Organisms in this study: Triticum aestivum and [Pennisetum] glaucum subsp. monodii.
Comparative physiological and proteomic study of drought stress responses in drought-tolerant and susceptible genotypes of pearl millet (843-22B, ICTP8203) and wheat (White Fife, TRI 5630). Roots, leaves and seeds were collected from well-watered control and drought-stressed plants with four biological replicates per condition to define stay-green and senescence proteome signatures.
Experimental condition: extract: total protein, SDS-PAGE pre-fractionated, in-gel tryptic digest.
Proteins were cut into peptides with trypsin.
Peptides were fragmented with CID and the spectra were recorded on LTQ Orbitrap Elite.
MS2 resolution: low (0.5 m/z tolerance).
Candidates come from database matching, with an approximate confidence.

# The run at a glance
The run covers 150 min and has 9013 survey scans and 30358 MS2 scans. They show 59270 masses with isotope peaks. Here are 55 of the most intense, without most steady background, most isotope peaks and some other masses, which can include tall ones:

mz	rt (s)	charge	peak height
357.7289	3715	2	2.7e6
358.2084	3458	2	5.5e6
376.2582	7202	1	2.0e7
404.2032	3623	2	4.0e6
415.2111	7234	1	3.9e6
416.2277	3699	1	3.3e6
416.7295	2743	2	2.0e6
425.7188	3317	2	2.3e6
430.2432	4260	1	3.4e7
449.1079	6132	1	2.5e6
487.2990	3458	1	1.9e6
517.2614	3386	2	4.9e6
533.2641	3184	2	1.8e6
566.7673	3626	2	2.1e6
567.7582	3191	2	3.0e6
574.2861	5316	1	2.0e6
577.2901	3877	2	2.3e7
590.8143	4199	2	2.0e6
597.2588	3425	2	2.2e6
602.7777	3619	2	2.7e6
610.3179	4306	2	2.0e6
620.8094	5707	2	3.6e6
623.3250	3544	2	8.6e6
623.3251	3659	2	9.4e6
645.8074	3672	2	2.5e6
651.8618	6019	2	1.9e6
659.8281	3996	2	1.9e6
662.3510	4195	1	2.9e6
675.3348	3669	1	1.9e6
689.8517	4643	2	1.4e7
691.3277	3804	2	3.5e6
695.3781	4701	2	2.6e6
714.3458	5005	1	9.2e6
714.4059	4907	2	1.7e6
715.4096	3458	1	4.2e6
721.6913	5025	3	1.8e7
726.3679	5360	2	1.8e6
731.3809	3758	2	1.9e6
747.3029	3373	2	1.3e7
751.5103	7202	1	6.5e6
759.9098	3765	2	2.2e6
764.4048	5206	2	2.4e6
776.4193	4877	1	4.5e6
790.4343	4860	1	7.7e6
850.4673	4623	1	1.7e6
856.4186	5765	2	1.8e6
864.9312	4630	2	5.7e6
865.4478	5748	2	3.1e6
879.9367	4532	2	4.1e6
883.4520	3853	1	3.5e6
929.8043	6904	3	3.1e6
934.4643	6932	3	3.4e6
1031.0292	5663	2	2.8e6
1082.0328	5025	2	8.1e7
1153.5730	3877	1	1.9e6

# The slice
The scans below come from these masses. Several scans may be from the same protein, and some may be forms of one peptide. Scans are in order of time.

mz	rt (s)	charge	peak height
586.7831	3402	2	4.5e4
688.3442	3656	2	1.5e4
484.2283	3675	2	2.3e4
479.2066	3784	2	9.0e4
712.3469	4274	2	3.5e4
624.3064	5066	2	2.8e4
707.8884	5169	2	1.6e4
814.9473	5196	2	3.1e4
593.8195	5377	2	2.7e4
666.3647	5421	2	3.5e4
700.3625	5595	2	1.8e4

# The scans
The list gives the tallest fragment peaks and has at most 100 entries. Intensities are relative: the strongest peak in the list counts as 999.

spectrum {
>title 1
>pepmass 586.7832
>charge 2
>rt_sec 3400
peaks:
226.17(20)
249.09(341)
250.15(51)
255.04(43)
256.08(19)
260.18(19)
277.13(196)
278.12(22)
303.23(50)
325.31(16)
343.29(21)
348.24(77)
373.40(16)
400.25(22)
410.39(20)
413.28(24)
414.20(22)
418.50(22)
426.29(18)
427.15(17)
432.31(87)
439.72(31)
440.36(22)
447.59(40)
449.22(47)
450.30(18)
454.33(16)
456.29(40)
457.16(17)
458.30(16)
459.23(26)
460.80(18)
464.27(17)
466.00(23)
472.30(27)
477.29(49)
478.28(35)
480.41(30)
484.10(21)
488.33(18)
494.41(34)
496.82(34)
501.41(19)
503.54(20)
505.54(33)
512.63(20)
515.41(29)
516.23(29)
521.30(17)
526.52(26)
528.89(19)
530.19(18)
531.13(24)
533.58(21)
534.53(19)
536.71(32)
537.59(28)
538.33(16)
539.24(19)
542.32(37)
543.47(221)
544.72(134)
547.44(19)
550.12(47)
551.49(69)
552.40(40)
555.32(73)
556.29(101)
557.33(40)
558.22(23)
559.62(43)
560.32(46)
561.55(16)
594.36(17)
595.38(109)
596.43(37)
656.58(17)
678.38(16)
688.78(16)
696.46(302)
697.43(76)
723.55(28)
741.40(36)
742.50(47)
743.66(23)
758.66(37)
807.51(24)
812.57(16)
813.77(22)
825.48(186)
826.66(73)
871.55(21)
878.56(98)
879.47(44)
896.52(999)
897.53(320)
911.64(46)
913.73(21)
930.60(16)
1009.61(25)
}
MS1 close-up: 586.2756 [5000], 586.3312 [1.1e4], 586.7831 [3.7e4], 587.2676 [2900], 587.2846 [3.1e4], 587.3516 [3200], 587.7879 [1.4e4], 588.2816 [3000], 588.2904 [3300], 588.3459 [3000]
Peak assignments:
  249.09 a2
  277.13 b2
  303.23 y2
  348.24 b3
  432.31 y3
  459.23 b4-H2O
  477.29 b4
  560.32 b5-H2O
  595.38 y4
  596.43 y4 13C
  696.46 y5
  697.43 y5 13C
  741.40 b6
  807.51 y6-H2O
  825.48 y6
  826.66 y6 13C
  878.56 y7-H2O
  896.52 y7
  897.53 y7 13C
  1009.61 y8
Peptide call: YIAETYEQR - high, 99%
Protein: glutathione transferase (LOC123068512, A0A3B6FG33, Triticum aestivum)

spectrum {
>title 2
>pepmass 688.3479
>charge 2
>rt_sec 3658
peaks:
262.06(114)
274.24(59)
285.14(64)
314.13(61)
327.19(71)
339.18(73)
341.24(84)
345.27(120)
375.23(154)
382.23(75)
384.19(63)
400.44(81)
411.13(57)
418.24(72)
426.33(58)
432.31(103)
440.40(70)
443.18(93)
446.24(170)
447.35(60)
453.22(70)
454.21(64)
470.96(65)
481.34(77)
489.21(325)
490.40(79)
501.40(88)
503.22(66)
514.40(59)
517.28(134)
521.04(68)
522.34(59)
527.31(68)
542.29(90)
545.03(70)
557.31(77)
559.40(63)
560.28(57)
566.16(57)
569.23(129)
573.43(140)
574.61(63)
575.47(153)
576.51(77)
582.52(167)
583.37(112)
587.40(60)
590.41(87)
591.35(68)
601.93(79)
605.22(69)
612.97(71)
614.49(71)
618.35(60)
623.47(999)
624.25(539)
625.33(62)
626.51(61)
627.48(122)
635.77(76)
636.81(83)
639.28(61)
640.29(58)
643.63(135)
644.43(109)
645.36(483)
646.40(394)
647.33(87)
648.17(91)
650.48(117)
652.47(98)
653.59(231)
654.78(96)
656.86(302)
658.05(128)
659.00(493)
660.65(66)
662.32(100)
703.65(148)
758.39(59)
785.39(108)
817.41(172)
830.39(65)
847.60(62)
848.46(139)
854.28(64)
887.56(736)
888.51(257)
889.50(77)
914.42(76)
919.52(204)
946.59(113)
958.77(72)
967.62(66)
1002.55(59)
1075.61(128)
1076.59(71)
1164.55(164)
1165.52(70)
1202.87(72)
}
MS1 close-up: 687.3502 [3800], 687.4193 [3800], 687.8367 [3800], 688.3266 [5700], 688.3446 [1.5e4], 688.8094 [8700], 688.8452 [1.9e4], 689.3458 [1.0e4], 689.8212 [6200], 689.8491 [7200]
Peak assignments: none made
Peptide call: not identified

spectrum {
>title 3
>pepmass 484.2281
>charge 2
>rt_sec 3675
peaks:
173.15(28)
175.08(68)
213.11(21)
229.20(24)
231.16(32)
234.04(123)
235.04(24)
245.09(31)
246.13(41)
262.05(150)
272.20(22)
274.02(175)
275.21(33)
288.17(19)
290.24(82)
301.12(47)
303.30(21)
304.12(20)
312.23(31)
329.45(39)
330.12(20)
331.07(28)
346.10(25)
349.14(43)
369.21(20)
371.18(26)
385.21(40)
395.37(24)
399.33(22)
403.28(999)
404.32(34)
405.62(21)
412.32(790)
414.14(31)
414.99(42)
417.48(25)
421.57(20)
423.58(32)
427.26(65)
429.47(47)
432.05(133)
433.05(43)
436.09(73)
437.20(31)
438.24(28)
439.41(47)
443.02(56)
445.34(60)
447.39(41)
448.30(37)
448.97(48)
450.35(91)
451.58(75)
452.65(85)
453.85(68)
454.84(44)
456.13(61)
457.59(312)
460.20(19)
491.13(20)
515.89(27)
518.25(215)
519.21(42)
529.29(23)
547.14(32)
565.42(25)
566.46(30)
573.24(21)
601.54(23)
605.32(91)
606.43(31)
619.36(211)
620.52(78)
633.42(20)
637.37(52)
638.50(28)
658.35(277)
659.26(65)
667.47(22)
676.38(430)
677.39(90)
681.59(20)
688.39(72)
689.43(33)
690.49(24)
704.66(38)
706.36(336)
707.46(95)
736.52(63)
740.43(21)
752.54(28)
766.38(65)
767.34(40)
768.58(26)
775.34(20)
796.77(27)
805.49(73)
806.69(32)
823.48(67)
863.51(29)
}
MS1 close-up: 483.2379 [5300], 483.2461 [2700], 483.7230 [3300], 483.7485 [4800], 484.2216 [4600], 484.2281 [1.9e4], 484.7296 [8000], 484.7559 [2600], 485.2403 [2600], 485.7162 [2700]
Peak assignments:
  175.08 y1
  272.20 y2-H2O
  290.24 y2
  349.14 b4
  403.28 y3
  404.32 y3 13C
  412.32 y7++
  450.35 b5
  518.25 y4
  519.21 y4 13C
  619.36 y5
  620.52 y5 13C
  658.35 y6-H2O
  676.38 y6
  677.39 y6 13C
  775.34 b8-H2O
  823.48 y7
Peptide call: GSFGTDLDR - high, 99%
Protein: Glucose-6-phosphate 1-dehydrogenase (CAMPLR22A2D_LOCUS551, A0A7H4LBH1, Triticum aestivum)

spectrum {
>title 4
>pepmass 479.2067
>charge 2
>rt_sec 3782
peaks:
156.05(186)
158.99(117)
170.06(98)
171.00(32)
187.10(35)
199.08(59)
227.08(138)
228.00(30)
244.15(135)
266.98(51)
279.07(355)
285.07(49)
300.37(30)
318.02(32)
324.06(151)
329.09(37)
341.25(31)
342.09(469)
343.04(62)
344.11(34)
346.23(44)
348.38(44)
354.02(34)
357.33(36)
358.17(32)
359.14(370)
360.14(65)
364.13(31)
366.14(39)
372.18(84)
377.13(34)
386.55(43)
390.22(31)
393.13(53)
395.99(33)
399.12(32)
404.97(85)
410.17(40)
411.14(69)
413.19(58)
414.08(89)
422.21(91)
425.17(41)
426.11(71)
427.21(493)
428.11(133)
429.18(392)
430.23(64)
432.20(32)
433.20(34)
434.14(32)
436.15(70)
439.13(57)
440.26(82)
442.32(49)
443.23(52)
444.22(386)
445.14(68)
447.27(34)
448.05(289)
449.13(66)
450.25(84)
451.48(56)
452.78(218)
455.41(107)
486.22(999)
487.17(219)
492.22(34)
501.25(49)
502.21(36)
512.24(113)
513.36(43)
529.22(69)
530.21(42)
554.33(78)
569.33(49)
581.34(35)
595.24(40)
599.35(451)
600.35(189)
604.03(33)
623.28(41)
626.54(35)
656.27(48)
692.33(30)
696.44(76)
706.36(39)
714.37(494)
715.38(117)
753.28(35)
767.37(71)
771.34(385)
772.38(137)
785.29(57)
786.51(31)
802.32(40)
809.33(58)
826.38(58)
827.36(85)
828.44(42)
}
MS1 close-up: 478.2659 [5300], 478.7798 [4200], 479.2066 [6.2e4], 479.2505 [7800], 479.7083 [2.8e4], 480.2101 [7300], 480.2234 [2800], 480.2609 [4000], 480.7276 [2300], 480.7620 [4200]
Peak assignments:
  156.05 y1
  227.08 b2-NH3
  244.15 b2
  285.07 y2
  359.14 b3
  360.14 b3 13C
  372.18 y3
  411.14 y4-H2O
  429.18 y4
  430.23 y4 13C
  486.22 y5
  487.17 y5 13C
  529.22 b5
  599.35 y6
  600.35 y6 13C
  714.37 y7
  715.38 y7 13C
  771.34 y8
  772.38 y8 13C
  802.32 b8
Peptide call: WGDLGGSEH - high, 99%
Protein: Glucose-6-phosphate 1-dehydrogenase (CAMPLR22A2D_LOCUS551, A0A7H4LBH1, Triticum aestivum)

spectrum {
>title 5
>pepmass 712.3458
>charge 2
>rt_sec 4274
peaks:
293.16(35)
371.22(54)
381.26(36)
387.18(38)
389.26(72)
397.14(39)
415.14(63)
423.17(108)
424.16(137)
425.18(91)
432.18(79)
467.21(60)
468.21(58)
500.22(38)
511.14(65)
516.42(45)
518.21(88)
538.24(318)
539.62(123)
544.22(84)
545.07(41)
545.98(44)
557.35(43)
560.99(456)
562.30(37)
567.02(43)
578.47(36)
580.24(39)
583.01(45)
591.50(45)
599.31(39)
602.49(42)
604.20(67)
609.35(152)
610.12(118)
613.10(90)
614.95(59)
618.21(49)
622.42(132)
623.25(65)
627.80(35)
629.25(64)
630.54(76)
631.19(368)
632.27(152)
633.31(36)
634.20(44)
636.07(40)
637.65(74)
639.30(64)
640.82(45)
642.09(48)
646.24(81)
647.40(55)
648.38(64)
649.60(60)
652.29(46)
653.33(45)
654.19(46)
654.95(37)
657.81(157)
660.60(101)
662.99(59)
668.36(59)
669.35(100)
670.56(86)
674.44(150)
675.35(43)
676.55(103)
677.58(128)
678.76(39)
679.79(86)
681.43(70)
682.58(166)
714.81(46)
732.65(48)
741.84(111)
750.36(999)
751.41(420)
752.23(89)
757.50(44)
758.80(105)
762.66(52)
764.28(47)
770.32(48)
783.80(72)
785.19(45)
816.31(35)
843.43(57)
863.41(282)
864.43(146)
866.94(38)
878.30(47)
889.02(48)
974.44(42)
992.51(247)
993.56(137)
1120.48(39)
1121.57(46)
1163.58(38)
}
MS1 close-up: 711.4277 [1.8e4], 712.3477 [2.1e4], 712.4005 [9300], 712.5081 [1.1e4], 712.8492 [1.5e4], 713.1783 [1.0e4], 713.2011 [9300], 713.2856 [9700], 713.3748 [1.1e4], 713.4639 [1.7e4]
Peak assignments:
  415.14 b3-NH3
  423.17 y7-H2O++
  432.18 b3
  467.21 y3
  538.24 y4
  544.22 b4-NH3
  545.07 b4-NH3 13C
  560.99 b9++
  631.19 y10++
  674.44 b5
  675.35 b5 13C
  750.36 y6
  751.41 y6 13C
  863.41 y7
  864.43 y7 13C
  974.44 y8-H2O
  992.51 y8
  993.56 y8 13C
  1120.48 b9
  1163.58 y9
Peptide call: YPK(+43.01)EIPDAYER - medium, 65%; else (+43.01)-YPKEIPDAYER - very low, 25%
The site of the modification is ambiguous.
Protein: Glucose-6-phosphate 1-dehydrogenase (CAMPLR22A2D_LOCUS551, A0A7H4LBH1, Triticum aestivum)

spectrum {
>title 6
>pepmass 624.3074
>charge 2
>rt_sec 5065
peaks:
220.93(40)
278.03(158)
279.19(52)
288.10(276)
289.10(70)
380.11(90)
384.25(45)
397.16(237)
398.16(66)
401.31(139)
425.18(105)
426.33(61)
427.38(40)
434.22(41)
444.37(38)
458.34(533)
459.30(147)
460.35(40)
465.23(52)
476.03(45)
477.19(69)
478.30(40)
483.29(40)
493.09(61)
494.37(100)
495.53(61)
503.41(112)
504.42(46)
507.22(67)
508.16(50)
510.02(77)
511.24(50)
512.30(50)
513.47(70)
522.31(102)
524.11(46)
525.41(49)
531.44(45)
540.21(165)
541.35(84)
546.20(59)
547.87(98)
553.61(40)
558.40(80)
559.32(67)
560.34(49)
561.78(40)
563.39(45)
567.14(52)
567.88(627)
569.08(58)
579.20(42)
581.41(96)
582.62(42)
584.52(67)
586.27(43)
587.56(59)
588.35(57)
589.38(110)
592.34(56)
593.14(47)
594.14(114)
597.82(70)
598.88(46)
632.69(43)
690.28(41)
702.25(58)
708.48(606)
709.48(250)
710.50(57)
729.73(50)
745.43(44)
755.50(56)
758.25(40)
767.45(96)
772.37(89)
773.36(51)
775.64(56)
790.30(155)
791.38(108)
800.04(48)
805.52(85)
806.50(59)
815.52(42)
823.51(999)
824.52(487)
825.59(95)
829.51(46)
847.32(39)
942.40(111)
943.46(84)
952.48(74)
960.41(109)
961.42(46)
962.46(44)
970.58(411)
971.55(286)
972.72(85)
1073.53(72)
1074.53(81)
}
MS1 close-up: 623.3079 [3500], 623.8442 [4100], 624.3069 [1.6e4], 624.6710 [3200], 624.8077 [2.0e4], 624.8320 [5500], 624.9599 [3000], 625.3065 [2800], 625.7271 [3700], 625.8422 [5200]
Peak assignments:
  278.03 b3
  288.10 y2
  384.25 y3-NH3
  397.16 a4
  401.31 y3
  425.18 b4
  458.34 y4
  459.30 y4 13C
  540.21 b5
  708.48 y6
  709.48 y6 13C
  772.37 b7-H2O
  773.36 b7-H2O 13C
  790.30 b7
  805.52 y7-H2O
  823.51 y7
  824.52 y7 13C
  847.32 b8
  942.40 b9-H2O
  943.46 b9-H2O 13C
  952.48 y8-H2O
  960.41 b9
  961.42 b9 13C
  970.58 y8
  971.55 y8 13C
  1073.53 b10
Peptide call: GGYFDSYGIIR - high, 99%
Protein: Glucose-6-phosphate 1-dehydrogenase (CAMPLR22A2D_LOCUS551, A0A7H4LBH1, Triticum aestivum)

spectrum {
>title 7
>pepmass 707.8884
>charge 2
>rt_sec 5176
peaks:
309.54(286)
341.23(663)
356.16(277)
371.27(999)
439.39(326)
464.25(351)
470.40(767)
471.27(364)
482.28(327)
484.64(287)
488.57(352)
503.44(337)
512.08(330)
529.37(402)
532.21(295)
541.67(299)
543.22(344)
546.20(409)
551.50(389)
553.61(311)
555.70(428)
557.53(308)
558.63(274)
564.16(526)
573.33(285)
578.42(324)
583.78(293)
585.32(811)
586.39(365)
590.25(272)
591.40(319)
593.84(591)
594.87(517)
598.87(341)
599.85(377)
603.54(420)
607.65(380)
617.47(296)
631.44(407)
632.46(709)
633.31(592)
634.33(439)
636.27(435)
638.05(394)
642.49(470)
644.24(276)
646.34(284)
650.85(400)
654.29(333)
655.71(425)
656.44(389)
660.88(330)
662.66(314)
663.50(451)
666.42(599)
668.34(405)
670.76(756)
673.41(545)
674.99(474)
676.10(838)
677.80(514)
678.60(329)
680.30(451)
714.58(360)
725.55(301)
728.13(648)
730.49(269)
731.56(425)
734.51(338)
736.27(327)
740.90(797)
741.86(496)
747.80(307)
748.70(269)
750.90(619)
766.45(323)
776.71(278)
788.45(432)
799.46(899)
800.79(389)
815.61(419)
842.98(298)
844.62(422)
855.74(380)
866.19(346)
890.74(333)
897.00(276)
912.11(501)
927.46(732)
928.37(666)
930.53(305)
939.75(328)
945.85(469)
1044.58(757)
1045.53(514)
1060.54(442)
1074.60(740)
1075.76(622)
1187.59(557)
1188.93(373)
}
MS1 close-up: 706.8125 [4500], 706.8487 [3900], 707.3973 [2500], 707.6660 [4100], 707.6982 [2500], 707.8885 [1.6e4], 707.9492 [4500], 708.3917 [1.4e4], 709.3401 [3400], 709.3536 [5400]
Peak assignments:
  341.23 b3
  371.27 y3
  470.40 y4
  585.32 y5
  586.39 y5 13C
  799.46 y7
  927.46 y8
  1044.58 b9
  1045.53 b9 13C
  1074.60 y9
  1075.76 y9 13C
  1187.59 y10
Peptide call: NIIFQVDDVPVR - high, 99%
Protein: Xyloglucan endotransglucosylase/hydrolase (LOC606354, Q56TP3, Triticum aestivum)

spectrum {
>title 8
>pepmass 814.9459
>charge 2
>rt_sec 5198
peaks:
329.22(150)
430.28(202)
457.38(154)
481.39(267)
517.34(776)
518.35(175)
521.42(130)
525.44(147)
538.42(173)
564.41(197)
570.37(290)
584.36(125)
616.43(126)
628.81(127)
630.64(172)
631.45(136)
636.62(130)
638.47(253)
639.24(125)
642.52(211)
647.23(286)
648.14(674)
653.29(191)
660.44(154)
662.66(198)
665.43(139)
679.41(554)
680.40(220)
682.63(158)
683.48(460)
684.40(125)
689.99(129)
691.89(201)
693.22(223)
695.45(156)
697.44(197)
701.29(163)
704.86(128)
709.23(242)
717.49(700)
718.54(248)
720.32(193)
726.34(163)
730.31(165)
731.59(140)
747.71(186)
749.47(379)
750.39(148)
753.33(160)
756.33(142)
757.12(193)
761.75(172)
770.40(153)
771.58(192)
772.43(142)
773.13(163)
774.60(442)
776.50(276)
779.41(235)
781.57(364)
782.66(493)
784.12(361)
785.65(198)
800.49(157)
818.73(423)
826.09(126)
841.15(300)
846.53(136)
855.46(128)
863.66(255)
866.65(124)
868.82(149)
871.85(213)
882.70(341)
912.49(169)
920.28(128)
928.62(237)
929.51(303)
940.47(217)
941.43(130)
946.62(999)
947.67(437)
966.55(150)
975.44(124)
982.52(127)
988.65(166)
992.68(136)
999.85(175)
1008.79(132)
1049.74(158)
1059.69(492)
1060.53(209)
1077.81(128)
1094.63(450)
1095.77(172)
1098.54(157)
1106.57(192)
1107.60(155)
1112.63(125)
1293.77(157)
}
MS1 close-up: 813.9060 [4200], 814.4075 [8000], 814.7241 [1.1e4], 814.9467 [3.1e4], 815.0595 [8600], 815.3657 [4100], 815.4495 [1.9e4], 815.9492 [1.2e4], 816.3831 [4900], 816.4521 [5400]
Peak assignments:
  329.22 y3
  430.28 y4
  457.38 b4
  517.34 y5
  518.35 y5 13C
  570.37 b5
  665.43 b6-H2O
  683.48 b6
  684.40 b6 13C
  717.49 y7
  718.54 y7 13C
  800.49 y8-H2O
  818.73 y8
  928.62 y9-H2O
  946.62 y9
  947.67 y9 13C
  1059.69 y10
  1060.53 y10 13C
  1112.63 b10
Peptide call: LVEDLLQTSISTGPR - high, 99%
Protein: ABC1 atypical kinase-like domain-containing protein (CFC21_102612, A0A9R1M5U2, Triticum aestivum)

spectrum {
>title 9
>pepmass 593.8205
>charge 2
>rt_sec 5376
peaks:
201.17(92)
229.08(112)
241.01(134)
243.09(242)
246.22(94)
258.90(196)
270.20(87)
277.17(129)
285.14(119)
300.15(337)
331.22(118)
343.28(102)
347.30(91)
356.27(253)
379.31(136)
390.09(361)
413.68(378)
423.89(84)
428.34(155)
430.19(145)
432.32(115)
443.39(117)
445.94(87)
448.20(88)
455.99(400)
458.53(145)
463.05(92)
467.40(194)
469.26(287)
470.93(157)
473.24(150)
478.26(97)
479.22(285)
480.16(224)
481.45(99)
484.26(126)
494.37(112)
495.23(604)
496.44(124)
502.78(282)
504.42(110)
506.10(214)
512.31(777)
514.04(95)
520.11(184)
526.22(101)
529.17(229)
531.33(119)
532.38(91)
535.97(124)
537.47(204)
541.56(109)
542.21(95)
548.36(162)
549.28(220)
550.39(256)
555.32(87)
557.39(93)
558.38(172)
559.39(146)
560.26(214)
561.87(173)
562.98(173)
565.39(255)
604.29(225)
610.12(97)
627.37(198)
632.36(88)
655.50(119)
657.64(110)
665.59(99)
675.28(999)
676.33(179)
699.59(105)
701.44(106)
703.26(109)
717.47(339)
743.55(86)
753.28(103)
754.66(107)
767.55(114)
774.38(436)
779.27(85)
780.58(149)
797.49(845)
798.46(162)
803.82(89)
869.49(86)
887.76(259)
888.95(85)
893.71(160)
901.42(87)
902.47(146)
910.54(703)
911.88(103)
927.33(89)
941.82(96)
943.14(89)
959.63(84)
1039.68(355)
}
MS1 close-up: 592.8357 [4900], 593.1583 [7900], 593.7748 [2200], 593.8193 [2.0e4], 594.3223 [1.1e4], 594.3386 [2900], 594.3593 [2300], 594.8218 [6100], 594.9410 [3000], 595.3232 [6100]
Peak assignments:
  277.17 y2
  300.15 b3
  390.09 y3
  455.99 b9++
  512.31 b5
  560.26 y5
  627.37 b6
  675.28 y6
  676.33 y6 13C
  774.38 y7
  797.49 b8
  798.46 b8 13C
  869.49 y8-H2O
  910.54 b9
  1039.68 b10
Peptide call: GAK(+43.01)IVDGILEE - fairly high, 85%
Protein: Isochorismatase-like domain-containing protein (CFC21_083597, A0A9R1I971, Triticum aestivum)

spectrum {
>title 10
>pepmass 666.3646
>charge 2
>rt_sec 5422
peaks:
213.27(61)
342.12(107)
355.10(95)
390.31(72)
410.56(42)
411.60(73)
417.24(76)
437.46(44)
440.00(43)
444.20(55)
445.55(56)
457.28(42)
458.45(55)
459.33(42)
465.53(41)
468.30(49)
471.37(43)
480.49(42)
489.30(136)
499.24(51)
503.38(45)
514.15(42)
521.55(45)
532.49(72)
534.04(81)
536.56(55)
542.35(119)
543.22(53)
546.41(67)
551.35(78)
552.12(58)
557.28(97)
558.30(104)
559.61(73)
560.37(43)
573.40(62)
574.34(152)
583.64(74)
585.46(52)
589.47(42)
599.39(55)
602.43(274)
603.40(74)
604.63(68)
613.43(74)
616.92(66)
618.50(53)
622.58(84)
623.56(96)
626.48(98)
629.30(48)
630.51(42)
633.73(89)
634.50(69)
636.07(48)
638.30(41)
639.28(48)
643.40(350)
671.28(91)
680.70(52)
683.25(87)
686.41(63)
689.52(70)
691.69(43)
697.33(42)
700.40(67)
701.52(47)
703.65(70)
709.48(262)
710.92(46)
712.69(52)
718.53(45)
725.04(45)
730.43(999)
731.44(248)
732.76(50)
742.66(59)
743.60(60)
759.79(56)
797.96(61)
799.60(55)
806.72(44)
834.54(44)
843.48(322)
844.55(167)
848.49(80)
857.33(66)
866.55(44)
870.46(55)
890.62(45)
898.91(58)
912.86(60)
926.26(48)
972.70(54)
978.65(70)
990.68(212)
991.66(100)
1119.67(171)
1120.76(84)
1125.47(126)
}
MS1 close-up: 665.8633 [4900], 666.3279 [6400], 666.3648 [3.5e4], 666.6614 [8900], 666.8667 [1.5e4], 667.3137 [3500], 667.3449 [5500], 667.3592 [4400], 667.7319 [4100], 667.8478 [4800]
Peak assignments:
  213.27 b2
  342.12 b3
  417.24 y3
  471.37 b4-H2O
  489.30 b4
  546.41 y4
  602.43 b5
  603.40 b5 13C
  643.40 y5
  689.52 b6
  730.43 y6
  731.44 y6 13C
  843.48 y7
  844.55 y7 13C
  990.68 y8
  991.66 y8 13C
  1119.67 y9
  1120.76 y9 13C
Peptide call: VLEFLSPELER - high, 99%
Protein: ABC1 atypical kinase-like domain-containing protein (CFC21_102612, A0A9R1M5U2, Triticum aestivum)

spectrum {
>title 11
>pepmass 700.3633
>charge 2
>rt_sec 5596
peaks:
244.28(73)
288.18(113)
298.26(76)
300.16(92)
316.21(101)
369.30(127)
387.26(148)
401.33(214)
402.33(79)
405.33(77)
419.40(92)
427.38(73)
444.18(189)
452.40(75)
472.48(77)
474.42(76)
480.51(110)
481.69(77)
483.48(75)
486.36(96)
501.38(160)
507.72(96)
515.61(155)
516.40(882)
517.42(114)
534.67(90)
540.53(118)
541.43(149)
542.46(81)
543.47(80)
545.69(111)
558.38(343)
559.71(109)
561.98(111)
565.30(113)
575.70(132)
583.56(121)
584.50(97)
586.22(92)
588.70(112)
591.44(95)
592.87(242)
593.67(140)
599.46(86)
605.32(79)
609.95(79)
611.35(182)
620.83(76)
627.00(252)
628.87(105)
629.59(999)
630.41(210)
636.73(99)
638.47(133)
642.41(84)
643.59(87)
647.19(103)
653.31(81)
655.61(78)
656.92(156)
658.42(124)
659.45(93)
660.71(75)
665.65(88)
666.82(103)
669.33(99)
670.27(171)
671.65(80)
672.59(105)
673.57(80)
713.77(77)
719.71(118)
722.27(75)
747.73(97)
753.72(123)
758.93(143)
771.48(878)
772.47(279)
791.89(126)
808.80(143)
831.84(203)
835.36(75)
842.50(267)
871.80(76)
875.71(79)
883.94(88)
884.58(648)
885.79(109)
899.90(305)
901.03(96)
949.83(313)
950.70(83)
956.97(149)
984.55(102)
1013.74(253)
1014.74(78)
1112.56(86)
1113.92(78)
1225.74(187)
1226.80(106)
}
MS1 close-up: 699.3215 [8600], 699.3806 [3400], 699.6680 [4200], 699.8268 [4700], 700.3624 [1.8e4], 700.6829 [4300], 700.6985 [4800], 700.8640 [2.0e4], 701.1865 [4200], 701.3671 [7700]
Peak assignments:
  288.18 a3 or y2
  298.26 b3-H2O
  316.21 b3
  369.30 b4-H2O
  387.26 b4
  401.33 y3
  402.33 y3 13C
  444.18 b5
  483.48 b6-H2O
  501.38 b6
  516.40 y4
  517.42 y4 13C
  558.38 b7
  611.35 b8-H2O
  629.59 y5
  630.41 y5 13C
  771.48 y7 or b10
  842.50 y8
  884.58 b11
  899.90 y9
  901.03 y9 13C
  1013.74 y11
  1014.74 y11 13C
  1112.56 b13
  1225.74 b14
  1226.80 b14 13C
Peptide call: (+42.01)-GSEAGGGAAAIDLLR - high, 99%
Protein: Isochorismatase-like domain-containing protein (CFC21_083597, A0A9R1I971, Triticum aestivum)

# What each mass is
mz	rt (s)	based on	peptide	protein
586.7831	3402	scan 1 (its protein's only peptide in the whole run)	YIAETYEQR	glutathione transferase (A0A3B6FG33) (rests on one peptide)
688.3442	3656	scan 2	no label	-
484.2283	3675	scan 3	GSFGTDLDR	Glucose-6-phosphate 1-dehydrogenase (A0A7H4LBH1)
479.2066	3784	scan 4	WGDLGGSEH	Glucose-6-phosphate 1-dehydrogenase (A0A7H4LBH1)
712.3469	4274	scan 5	YPK(+43.01)EIPDAYER (site uncertain)	Glucose-6-phosphate 1-dehydrogenase (A0A7H4LBH1)
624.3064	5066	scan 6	GGYFDSYGIIR	Glucose-6-phosphate 1-dehydrogenase (A0A7H4LBH1)
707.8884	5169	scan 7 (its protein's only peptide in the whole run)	NIIFQVDDVPVR	Xyloglucan endotransglucosylase/hydrolase (Q56TP3) (rests on one peptide)
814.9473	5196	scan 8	LVEDLLQTSISTGPR	ABC1 atypical kinase-like domain-containing protein (A0A9R1M5U2)
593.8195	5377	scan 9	GAK(+43.01)IVDGILEE	Isochorismatase-like domain-containing protein (A0A9R1I971)
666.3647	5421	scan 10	VLEFLSPELER	ABC1 atypical kinase-like domain-containing protein (A0A9R1M5U2)
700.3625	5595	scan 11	(+42.01)-GSEAGGGAAAIDLLR	Isochorismatase-like domain-containing protein (A0A9R1I971)

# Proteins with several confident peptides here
- Scans 3, 4, 5 and 6: 4 peptides of Glucose-6-phosphate 1-dehydrogenase (CAMPLR22A2D_LOCUS551, A0A7H4LBH1, Triticum aestivum). These scans cover residues 341-351, 476-484, 527-537 and 601-609 of its 609 residues.
- Scans 8 and 10: 2 peptides of ABC1 atypical kinase-like domain-containing protein (CFC21_102612, A0A9R1M5U2, Triticum aestivum). These scans cover residues 79-93 and 281-291 of its 568 residues.
- Scans 9 and 11: 2 peptides of Isochorismatase-like domain-containing protein (CFC21_083597, A0A9R1I971, Triticum aestivum). These scans cover residues 2-16 and 235-245 of its 245 residues.